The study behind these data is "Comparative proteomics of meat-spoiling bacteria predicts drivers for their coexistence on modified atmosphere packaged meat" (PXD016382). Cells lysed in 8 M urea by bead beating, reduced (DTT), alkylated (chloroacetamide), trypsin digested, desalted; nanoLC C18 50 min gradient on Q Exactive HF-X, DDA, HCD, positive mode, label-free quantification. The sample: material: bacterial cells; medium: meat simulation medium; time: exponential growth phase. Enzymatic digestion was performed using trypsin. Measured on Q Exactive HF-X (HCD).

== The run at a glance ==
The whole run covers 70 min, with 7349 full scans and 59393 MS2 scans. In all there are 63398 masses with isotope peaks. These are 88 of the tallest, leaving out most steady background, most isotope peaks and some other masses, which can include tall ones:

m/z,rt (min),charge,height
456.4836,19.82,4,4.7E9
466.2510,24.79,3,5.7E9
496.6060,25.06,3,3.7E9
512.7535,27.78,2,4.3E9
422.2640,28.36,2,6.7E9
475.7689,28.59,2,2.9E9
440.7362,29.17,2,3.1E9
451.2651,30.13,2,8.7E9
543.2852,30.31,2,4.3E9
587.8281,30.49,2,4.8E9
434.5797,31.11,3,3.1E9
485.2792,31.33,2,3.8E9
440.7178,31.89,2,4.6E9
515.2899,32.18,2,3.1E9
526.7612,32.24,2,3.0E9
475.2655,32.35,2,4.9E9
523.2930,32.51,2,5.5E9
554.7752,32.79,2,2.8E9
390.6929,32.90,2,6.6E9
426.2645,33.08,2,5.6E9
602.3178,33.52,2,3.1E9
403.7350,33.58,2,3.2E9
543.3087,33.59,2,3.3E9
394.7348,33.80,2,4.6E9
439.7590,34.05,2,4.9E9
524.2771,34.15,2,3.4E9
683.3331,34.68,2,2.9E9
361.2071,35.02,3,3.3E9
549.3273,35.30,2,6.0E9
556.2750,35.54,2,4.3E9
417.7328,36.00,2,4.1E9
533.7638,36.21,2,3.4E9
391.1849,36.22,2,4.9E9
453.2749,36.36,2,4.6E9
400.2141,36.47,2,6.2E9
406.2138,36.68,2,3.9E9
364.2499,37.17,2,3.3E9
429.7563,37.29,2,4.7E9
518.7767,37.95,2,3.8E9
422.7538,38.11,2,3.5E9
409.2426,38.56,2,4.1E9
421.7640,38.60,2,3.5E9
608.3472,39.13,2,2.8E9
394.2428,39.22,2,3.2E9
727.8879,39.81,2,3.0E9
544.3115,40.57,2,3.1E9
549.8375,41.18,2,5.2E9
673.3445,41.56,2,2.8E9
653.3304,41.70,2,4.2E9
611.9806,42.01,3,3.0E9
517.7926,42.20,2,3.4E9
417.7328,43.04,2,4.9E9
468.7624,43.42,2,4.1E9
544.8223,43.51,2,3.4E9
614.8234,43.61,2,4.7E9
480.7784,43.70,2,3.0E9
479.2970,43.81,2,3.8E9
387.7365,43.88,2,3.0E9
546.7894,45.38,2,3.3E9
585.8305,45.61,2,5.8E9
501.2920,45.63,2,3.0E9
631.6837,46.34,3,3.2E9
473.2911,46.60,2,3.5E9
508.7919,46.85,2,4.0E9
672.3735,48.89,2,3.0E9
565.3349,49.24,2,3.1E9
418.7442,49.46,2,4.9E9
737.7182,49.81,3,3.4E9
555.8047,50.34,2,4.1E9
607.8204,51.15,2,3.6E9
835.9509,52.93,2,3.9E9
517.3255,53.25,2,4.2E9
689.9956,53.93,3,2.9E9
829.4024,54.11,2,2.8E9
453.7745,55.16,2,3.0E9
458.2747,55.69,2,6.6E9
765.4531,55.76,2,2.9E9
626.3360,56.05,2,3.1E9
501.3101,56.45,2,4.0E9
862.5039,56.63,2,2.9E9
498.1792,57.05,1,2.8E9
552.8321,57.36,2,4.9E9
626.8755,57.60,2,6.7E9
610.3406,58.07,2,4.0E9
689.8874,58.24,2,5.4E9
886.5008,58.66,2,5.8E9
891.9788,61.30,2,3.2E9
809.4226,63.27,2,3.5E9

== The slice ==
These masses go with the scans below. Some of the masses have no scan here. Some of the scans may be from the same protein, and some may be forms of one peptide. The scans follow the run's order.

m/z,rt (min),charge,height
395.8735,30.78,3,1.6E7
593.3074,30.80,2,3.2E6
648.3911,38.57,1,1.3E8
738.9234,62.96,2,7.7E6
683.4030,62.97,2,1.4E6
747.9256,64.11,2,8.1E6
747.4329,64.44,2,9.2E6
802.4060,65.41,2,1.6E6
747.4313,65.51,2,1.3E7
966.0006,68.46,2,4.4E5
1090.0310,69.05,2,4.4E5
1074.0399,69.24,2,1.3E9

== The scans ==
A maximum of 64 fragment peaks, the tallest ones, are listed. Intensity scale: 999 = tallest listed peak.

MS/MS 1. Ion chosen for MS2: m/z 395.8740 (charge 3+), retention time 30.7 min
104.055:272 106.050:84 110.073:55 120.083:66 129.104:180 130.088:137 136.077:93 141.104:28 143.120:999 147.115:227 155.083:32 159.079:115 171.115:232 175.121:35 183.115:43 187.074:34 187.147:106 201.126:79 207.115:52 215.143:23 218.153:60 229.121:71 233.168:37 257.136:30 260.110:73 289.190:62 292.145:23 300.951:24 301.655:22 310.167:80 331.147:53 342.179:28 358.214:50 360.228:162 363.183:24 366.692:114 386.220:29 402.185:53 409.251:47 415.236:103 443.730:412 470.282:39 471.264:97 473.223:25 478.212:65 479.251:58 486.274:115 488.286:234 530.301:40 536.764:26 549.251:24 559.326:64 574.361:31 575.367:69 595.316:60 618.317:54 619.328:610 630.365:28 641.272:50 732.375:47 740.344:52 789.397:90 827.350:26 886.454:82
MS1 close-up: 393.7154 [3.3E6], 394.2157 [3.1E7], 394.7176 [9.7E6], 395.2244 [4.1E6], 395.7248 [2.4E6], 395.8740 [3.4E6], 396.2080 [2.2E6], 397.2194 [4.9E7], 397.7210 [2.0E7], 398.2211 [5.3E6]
Fragment matches: imm(H) 110.07 | y(1)-H2O+ 129.10 | y(1)-NH3+ 130.09 | imm(Y) 136.08 | y(1)+ 147.12 | a(2)+ 201.13 | b(2)+ 229.12 | internal PGH 292.15 | internal APGH 363.18 | y(6)++ 366.69 | y(3)+ 409.25 | y(8)++ 443.73 | internal PGHAD 478.21 | y(9)++ 479.25 | y(10)++ 536.76 | y(5)+ 595.32 | internal PGHADY 641.27 | y(6)+ 732.38 | y(7)+ 789.40 | y(8)+ 886.45
Candidates, best first:
1) IDAPGHADYVK (99%)
Source protein: Elongation factor Tu (tuf, A0A9Q3XTX4)

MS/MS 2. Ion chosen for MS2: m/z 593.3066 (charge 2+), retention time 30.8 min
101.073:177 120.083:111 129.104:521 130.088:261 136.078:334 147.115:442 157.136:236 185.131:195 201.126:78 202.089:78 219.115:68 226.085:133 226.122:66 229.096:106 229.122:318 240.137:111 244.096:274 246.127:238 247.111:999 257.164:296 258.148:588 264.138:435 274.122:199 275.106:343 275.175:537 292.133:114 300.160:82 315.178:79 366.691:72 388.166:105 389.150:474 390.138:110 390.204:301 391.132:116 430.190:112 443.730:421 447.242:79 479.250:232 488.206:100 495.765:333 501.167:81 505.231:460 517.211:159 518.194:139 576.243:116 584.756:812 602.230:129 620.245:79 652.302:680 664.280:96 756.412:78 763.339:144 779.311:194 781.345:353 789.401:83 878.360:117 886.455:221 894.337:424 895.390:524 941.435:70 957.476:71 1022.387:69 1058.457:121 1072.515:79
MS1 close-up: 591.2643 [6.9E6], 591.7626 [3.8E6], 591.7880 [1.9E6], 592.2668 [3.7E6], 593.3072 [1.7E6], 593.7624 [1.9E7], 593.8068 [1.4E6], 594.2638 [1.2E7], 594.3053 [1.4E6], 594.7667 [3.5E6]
Same neutral mass as scan 1, in a different charge state and at about the same time. Recurring here: scan 1's b(2)+, y(1)+, y(6)++, y(7)+, y(8)+, y(8)++ and y(9)++.
Fragment matches: y(1)-H2O+ 129.10 | y(1)-NH3+ 130.09 | imm(Y) 136.08 | y(1)+ 147.12 | a(2)+ 201.13 | b(2)+ 229.12 | b(3)+ 300.16 | y(6)++ 366.69 | y(8)++ 443.73 | y(9)++ 479.25 | y(7)+ 789.40 | y(8)+ 886.46 | y(10)+ 1072.52
Candidates, best first:
1) IDAPGHADYVK (99%)
Source protein: Elongation factor Tu (tuf, A0A9Q3XTX4)

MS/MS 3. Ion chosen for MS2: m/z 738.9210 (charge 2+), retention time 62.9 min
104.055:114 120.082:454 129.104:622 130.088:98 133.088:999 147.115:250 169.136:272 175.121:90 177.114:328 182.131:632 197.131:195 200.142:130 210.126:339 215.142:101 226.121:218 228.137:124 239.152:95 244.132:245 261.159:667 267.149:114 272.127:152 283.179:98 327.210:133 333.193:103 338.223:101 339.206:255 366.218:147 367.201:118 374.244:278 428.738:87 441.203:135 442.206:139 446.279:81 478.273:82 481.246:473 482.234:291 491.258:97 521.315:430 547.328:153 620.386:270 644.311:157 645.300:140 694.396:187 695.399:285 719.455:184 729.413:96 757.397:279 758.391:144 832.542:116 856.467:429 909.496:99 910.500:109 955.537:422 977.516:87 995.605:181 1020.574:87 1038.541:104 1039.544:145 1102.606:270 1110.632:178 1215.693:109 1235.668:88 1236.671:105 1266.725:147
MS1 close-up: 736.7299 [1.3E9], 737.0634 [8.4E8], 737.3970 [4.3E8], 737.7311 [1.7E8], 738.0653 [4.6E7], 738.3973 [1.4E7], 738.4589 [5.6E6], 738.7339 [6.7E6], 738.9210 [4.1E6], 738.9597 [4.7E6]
Fragment matches: imm(F) 120.08 | y(1)-H2O+ 129.10 | y(1)-NH3+ 130.09 | y(1)+ 147.12 | y(2)-NH3+ 244.13 | y(2)+ 261.16 | internal GVD 272.13 | a(4)+ 339.21 | b(4)+ 367.20 | y(3)+ 374.24 | b(5)+ 482.23 | internal VDYL 491.26 | y(4)+ 521.32 | y(5)+ 620.39 | b(6)+ 645.30 | y(6)+ 719.46 | y(7)+ 832.54 | y(8)+ 995.61 | y(9)+ 1110.63 | y(11)+ 1266.73
Candidates, best first:
1) (-17.03)-QVGVDYLVVFLNK (99%)
Source protein: Elongation factor Tu (tuf, A0A9Q3XTX4)

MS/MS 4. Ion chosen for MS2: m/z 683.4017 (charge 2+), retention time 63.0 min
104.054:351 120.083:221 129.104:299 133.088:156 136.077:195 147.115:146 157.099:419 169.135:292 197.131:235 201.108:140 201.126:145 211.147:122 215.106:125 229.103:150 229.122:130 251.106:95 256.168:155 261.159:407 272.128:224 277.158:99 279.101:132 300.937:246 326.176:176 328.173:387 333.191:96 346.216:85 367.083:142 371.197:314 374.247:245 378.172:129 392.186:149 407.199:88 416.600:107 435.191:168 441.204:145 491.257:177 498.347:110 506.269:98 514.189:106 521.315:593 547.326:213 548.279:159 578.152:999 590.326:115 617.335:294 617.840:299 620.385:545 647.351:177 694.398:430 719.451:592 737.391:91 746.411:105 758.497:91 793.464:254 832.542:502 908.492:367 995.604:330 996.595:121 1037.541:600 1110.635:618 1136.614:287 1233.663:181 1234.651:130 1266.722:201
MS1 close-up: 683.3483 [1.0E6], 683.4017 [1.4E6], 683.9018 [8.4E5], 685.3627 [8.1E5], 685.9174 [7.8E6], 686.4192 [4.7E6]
Compared with scan 3, the neutral mass is about 111.04 Da lighter. The two peak together, so the shorter may have broken off the longer in the ion source. The peaks in common include scan 3's y(3)+, y(4)+, y(5)+, y(6)+, y(7)+, y(8)+, y(9)+ and y(11)+. Moved by the same mass: that scan's b(4)+ to 256.17 (b(3)+ here), b(5)+ to 371.20 (b(4)+ here).
Fragment matches: imm(F) 120.08 | a(2)+ 129.10 | imm(Y) 136.08 | y(1)+ 147.12 | b(2)+ 157.10 | b(3)+ 256.17 | y(2)+ 261.16 | internal GVD 272.13 | internal VVF 346.22 | b(4)+ 371.20 | y(3)+ 374.25 | internal VDY 378.17 | internal DYL 392.19 | internal GVDY 435.19 | internal VDYL 491.26 | y(4)+ 521.32 | y(5)+ 620.39 | b(6)+ 647.35 | y(6)+ 719.45 | b(7)+ 746.41 | y(7)+ 832.54 | y(8)+ 995.60 | y(9)+ 1110.64 | y(11)+ 1266.72
Candidates, best first:
1) VGVDYLVVFLNK (99%)
Source protein: Elongation factor Tu (tuf, A0A9Q3XTX4)

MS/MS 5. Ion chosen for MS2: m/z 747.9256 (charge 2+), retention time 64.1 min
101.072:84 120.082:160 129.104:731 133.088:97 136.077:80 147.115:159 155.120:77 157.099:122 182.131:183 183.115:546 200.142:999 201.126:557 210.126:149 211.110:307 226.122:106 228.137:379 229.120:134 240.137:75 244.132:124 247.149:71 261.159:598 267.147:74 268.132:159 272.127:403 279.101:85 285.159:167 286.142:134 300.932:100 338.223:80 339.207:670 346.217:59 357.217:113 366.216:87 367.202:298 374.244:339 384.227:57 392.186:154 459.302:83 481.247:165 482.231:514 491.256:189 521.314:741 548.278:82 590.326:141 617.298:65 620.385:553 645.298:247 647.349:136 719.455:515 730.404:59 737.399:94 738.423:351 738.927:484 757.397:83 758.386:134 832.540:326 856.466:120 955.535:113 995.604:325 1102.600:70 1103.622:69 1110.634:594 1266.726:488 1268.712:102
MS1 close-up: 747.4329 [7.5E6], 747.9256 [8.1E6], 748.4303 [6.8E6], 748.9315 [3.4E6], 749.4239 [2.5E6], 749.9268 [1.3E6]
Fragment matches: a(1)+ 101.07 | imm(F) 120.08 | y(1)-H2O+ 129.10 | imm(Y) 136.08 | y(1)+ 147.12 | internal VG 157.10 | a(2)+ 200.14 | b(2)-H2O+ 210.13 | b(2)-NH3+ 211.11 | b(2)+ 228.14 | y(2)-NH3+ 244.13 | internal VF 247.15 | y(2)+ 261.16 | b(3)-H2O+ 267.15 | b(3)-NH3+ 268.13 | internal GVD 272.13 | internal DY 279.10 | b(3)+ 285.16 | internal VVF 346.22 | y(3)-NH3+ 357.22 | b(4)-H2O+ 366.22 | b(4)-NH3+ 367.20 | y(3)+ 374.24 | b(4)+ 384.23 | internal DYL 392.19 | internal LVVF 459.30 | b(5)-H2O+ 481.25 | b(5)-NH3+ 482.23 | internal VDYL 491.26 | y(4)+ 521.31 | y(5)+ 620.39 | b(6)-NH3+ 645.30 | y(6)+ 719.46 | prec-H2O++ 738.42 | prec-H2O++ M+1 738.93 | b(7)-H2O+ 757.40 | b(7)-NH3+ 758.39 | y(7)+ 832.54 | b(8)-H2O+ 856.47 | b(9)-H2O+ 955.54 | y(8)+ 995.60 | b(10)-H2O+ 1102.60 | y(9)+ 1110.63 | y(11)+ 1266.73
Candidates, best first:
1) QVGVDYLVVFLNK selected as M+1 (90%)
Source protein: Elongation factor Tu (tuf, A0A9Q3XTX4)

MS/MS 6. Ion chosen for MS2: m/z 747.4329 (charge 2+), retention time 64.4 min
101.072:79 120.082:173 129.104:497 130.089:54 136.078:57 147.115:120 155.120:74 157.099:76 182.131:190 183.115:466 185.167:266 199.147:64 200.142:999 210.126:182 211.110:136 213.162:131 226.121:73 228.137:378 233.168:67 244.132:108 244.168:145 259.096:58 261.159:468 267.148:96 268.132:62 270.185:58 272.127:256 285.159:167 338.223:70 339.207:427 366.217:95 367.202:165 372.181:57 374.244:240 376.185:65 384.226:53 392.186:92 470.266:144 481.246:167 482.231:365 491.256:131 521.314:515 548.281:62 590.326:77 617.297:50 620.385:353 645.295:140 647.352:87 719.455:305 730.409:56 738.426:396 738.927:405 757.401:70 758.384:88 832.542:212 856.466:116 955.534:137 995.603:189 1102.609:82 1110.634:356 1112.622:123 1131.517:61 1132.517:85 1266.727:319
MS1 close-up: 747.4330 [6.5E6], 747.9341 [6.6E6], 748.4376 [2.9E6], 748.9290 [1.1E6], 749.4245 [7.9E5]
Relative to scan 3, this peptide measures about 17.02 Da heavier. The peaks in common include scan 3's y(3)+, y(4)+, y(5)+, y(6)+, y(7)+, y(8)+, y(9)+ and y(11)+. Shifted by that mass: that scan's b(4)+ to 384.23.
Fragment matches: a(1)+ 101.07 | imm(F) 120.08 | y(1)-H2O+ 129.10 | y(1)-NH3+ 130.09 | imm(Y) 136.08 | y(1)+ 147.12 | internal VG 157.10 | internal LV-CO 185.17 | internal VV 199.15 | a(2)+ 200.14 | b(2)-H2O+ 210.13 | b(2)-NH3+ 211.11 | internal LV 213.16 | b(2)+ 228.14 | y(2)-NH3+ 244.13 | y(2)+ 261.16 | b(3)-H2O+ 267.15 | b(3)-NH3+ 268.13 | internal GVD 272.13 | b(3)+ 285.16 | b(4)-H2O+ 366.22 | b(4)-NH3+ 367.20 | y(3)+ 374.24 | b(4)+ 384.23 | internal DYL 392.19 | b(5)-H2O+ 481.25 | b(5)-NH3+ 482.23 | internal VDYL 491.26 | y(4)+ 521.31 | y(5)+ 620.39 | b(6)-NH3+ 645.30 | y(6)+ 719.46 | prec-H2O++ 738.43 | prec-H2O++ M+1 738.93 | b(7)-H2O+ 757.40 | b(7)-NH3+ 758.38 | y(7)+ 832.54 | b(8)-H2O+ 856.47 | b(9)-H2O+ 955.53 | y(8)+ 995.60 | b(10)-H2O+ 1102.61 | y(9)+ 1110.63 | y(11)+ 1266.73
Candidates, best first:
1) QVGVDYLVVFLNK (99%)
Source protein: Elongation factor Tu (tuf, A0A9Q3XTX4)

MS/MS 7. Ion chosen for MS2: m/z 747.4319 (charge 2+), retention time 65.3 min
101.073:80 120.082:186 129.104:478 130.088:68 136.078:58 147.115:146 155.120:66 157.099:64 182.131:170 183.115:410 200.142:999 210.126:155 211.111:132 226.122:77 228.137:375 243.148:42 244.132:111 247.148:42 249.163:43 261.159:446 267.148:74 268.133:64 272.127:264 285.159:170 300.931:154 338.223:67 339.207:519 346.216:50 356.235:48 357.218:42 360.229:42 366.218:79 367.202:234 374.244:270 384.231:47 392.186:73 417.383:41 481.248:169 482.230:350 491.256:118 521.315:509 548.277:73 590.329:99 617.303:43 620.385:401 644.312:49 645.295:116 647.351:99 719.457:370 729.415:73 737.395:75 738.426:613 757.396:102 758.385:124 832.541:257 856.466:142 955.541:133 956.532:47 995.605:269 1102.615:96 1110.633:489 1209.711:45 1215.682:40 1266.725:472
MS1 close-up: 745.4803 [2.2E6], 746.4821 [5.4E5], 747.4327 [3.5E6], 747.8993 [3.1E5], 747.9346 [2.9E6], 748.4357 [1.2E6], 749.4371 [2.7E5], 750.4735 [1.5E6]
Same precursor as scan 6. The peaks in common include scan 6's y(3)+, y(4)+, y(5)+, y(6)+, y(7)+, y(8)+, y(9)+ and y(11)+.
Fragment matches: a(1)+ 101.07 | imm(F) 120.08 | y(1)-H2O+ 129.10 | y(1)-NH3+ 130.09 | imm(Y) 136.08 | y(1)+ 147.12 | internal VG 157.10 | a(2)+ 200.14 | b(2)-H2O+ 210.13 | b(2)-NH3+ 211.11 | b(2)+ 228.14 | y(2)-H2O+ 243.15 | y(2)-NH3+ 244.13 | internal VF 247.15 | y(2)+ 261.16 | b(3)-H2O+ 267.15 | b(3)-NH3+ 268.13 | internal GVD 272.13 | b(3)+ 285.16 | internal VVF 346.22 | y(3)-H2O+ 356.24 | y(3)-NH3+ 357.22 | y(6)++ 360.23 | b(4)-H2O+ 366.22 | b(4)-NH3+ 367.20 | y(3)+ 374.24 | b(4)+ 384.23 | internal DYL 392.19 | b(5)-H2O+ 481.25 | b(5)-NH3+ 482.23 | internal VDYL 491.26 | y(4)+ 521.32 | y(5)+ 620.39 | b(6)-H2O+ 644.31 | b(6)-NH3+ 645.30 | y(6)+ 719.46 | prec-H2O++ 738.43 | b(7)-H2O+ 757.40 | b(7)-NH3+ 758.39 | y(7)+ 832.54 | b(8)-H2O+ 856.47 | b(9)-H2O+ 955.54 | y(8)+ 995.61 | b(10)-H2O+ 1102.62 | y(9)+ 1110.63 | y(10)+ 1209.71 | y(11)+ 1266.73
Candidates, best first:
1) QVGVDYLVVFLNK (99%)
Source protein: Elongation factor Tu (tuf, A0A9Q3XTX4)

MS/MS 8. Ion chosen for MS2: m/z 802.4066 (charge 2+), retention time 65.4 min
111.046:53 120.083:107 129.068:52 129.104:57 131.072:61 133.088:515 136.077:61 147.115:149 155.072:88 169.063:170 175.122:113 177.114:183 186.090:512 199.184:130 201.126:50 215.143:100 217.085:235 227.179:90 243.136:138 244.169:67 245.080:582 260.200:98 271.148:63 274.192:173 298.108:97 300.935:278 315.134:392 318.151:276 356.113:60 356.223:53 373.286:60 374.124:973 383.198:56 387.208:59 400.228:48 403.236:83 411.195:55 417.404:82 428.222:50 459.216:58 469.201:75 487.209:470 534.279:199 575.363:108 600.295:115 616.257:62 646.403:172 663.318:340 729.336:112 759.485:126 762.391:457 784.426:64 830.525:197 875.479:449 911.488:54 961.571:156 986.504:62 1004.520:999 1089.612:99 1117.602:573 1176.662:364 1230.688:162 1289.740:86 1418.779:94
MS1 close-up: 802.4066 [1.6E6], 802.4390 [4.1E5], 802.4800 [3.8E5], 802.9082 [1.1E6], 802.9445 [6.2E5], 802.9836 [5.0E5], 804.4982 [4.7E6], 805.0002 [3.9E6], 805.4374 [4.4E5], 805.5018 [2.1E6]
Fragment matches: y(1)+ 175.12 | internal LI-CO 199.18 | internal EL-CO 215.14 | a(2)+ 217.09 | internal LI 227.18 | internal EL 243.14 | b(2)+ 245.08 | y(2)+ 274.19 | b(3)-H2O+ 356.11 | internal ELI 356.22 | b(3)+ 374.12 | y(3)+ 403.24 | a(4)+ 459.22 | b(4)-H2O+ 469.20 | b(4)+ 487.21 | y(4)+ 534.28 | b(5)+ 600.30 | y(5)+ 663.32 | b(6)+ 729.34 | y(6)+ 762.39 | y(7)+ 875.48 | y(8)-H2O+ 986.50 | y(8)+ 1004.52 | y(9)+ 1117.60 | y(10)+ 1230.69
Candidates, best first:
1) DEELIELVEMEVR (50%)
2) DEELLELVEMEVR (50%)
Source protein: Elongation factor Tu (tuf, A0A9Q3XTX4)

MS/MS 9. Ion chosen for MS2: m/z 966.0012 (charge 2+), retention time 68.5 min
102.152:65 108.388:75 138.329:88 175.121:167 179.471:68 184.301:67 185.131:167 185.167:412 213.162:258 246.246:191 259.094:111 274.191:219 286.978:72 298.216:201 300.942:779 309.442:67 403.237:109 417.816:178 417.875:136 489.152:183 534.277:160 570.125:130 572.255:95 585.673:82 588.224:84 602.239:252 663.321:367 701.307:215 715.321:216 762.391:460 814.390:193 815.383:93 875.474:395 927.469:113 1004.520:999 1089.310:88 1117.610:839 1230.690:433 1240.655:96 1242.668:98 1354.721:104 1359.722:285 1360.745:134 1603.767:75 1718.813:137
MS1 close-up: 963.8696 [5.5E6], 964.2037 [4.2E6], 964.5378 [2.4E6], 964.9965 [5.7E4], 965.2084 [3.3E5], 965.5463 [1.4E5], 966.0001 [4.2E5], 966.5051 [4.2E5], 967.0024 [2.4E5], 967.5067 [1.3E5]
Fragment matches: y(1)+ 175.12 | a(2)+ 185.17 | b(2)+ 213.16 | internal EE 259.09 | y(2)+ 274.19 | y(3)+ 403.24 | internal DDEE 489.15 | y(4)+ 534.28 | y(5)+ 663.32 | b(6)+ 701.31 | y(6)+ 762.39 | b(7)+ 814.39 | y(7)+ 875.47 | b(8)+ 927.47 | y(8)+ 1004.52 | y(9)+ 1117.61 | y(10)+ 1230.69 | y(11)+ 1359.72
Candidates, best first:
1) LVDDEELIELVEMEVR (99%)
Source protein: Elongation factor Tu (tuf, A0A9Q3XTX4)

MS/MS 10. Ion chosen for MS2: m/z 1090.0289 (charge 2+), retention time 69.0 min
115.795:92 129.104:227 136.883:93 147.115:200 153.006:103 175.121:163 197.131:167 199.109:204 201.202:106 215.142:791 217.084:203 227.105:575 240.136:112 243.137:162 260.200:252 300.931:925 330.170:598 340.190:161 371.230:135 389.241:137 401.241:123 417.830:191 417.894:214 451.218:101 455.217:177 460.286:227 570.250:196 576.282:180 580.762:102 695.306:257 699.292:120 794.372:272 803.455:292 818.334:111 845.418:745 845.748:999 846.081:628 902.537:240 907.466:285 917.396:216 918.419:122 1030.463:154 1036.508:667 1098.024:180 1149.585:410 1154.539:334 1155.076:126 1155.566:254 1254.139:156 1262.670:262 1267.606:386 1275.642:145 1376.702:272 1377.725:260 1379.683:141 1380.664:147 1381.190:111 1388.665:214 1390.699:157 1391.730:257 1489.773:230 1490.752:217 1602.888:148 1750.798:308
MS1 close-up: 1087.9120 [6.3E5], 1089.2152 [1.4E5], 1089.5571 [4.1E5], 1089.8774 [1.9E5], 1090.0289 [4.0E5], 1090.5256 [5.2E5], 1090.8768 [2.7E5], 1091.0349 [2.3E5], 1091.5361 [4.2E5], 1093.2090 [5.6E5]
Fragment matches: y(1)+ 175.12 | b(2)+ 217.08 | b(3)+ 330.17 | y(5)+ 695.31 | y(6)+ 794.37 | y(7)+ 907.47 | b(8)+ 917.40 | b(9)+ 1030.46 | y(8)+ 1036.51 | y(9)+ 1149.59 | y(10)+ 1262.67 | y(11)+ 1391.73 | y(14)+ 1750.80
Candidates, best first:
1) TDLVDDEELIELVEM(+31.99)EVR (85%)
2) none of these (15%)
Source protein: Elongation factor Tu (tuf, A0A9Q3XTX4)

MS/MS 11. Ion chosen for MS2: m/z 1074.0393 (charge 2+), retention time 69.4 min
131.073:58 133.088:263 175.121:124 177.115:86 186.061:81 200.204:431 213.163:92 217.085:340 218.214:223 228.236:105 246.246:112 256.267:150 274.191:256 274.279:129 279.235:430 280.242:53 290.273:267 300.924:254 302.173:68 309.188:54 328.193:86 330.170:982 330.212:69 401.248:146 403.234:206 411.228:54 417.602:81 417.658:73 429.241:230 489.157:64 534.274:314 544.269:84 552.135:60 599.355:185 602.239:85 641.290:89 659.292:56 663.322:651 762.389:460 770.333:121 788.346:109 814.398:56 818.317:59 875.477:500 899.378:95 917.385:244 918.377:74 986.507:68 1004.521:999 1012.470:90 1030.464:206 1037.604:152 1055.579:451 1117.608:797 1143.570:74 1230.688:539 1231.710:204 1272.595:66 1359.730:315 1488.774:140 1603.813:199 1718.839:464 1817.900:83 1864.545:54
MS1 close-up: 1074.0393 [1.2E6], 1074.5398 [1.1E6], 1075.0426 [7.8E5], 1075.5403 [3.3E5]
Against scan 10, the neutral mass is about 31.98 Da lighter. Recurring here: scan 10's b(2)+, b(3)+, b(8)+, b(9)+ and y(1)+. Moved by the same mass: scan 10's y(5)+ to 663.32, y(6)+ to 762.39, y(7)+ to 875.48, y(8)+ to 1004.52, y(9)+ to 1117.61.
Fragment matches: y(1)+ 175.12 | internal LV 213.16 | b(2)+ 217.09 | y(2)+ 274.19 | a(3)+ 302.17 | internal DLV 328.19 | b(3)+ 330.17 | a(4)+ 401.25 | y(3)+ 403.23 | b(4)-H2O+ 411.23 | b(4)+ 429.24 | y(4)+ 534.27 | b(5)+ 544.27 | b(6)-H2O+ 641.29 | b(6)+ 659.29 | y(5)+ 663.32 | y(6)+ 762.39 | b(7)-H2O+ 770.33 | b(7)+ 788.35 | y(7)+ 875.48 | b(8)-H2O+ 899.38 | b(8)+ 917.39 | y(8)-H2O+ 986.51 | y(8)+ 1004.52 | b(9)-H2O+ 1012.47 | b(9)+ 1030.46 | y(9)+ 1117.61 | y(10)+ 1230.69 | b(11)+ 1272.60 | y(11)+ 1359.73 | y(12)+ 1488.77 | y(13)+ 1603.81 | y(14)+ 1718.84 | y(15)+ 1817.90
Candidates, best first:
1) TDLVDDEELIELVEMEVR (99%)
Source protein: Elongation factor Tu (tuf, A0A9Q3XTX4)

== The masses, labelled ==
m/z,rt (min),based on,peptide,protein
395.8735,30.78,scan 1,IDAPGHADYVK,tuf
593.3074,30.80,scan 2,IDAPGHADYVK,tuf
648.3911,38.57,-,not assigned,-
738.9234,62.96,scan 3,(-17.03)-QVGVDYLVVFLNK,tuf
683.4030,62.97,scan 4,VGVDYLVVFLNK,tuf
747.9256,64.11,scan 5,QVGVDYLVVFLNK selected as M+1,tuf
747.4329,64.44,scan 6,QVGVDYLVVFLNK,tuf
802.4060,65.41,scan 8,DEELIELVEMEVR (I or L uncertain),tuf
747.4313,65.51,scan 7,QVGVDYLVVFLNK,tuf
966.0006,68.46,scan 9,LVDDEELIELVEMEVR,tuf
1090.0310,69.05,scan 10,TDLVDDEELIELVEM(+31.99)EVR,tuf
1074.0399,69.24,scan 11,TDLVDDEELIELVEMEVR,tuf

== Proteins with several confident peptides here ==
- Scans 1, 2, 3, 4, 5, 6, 7, 8, 9, 10 and 11: 6 peptides of Elongation factor Tu (tuf, A0A9Q3XTX4). These scans cover residues 80-90 and 125-155 of its 395 residues.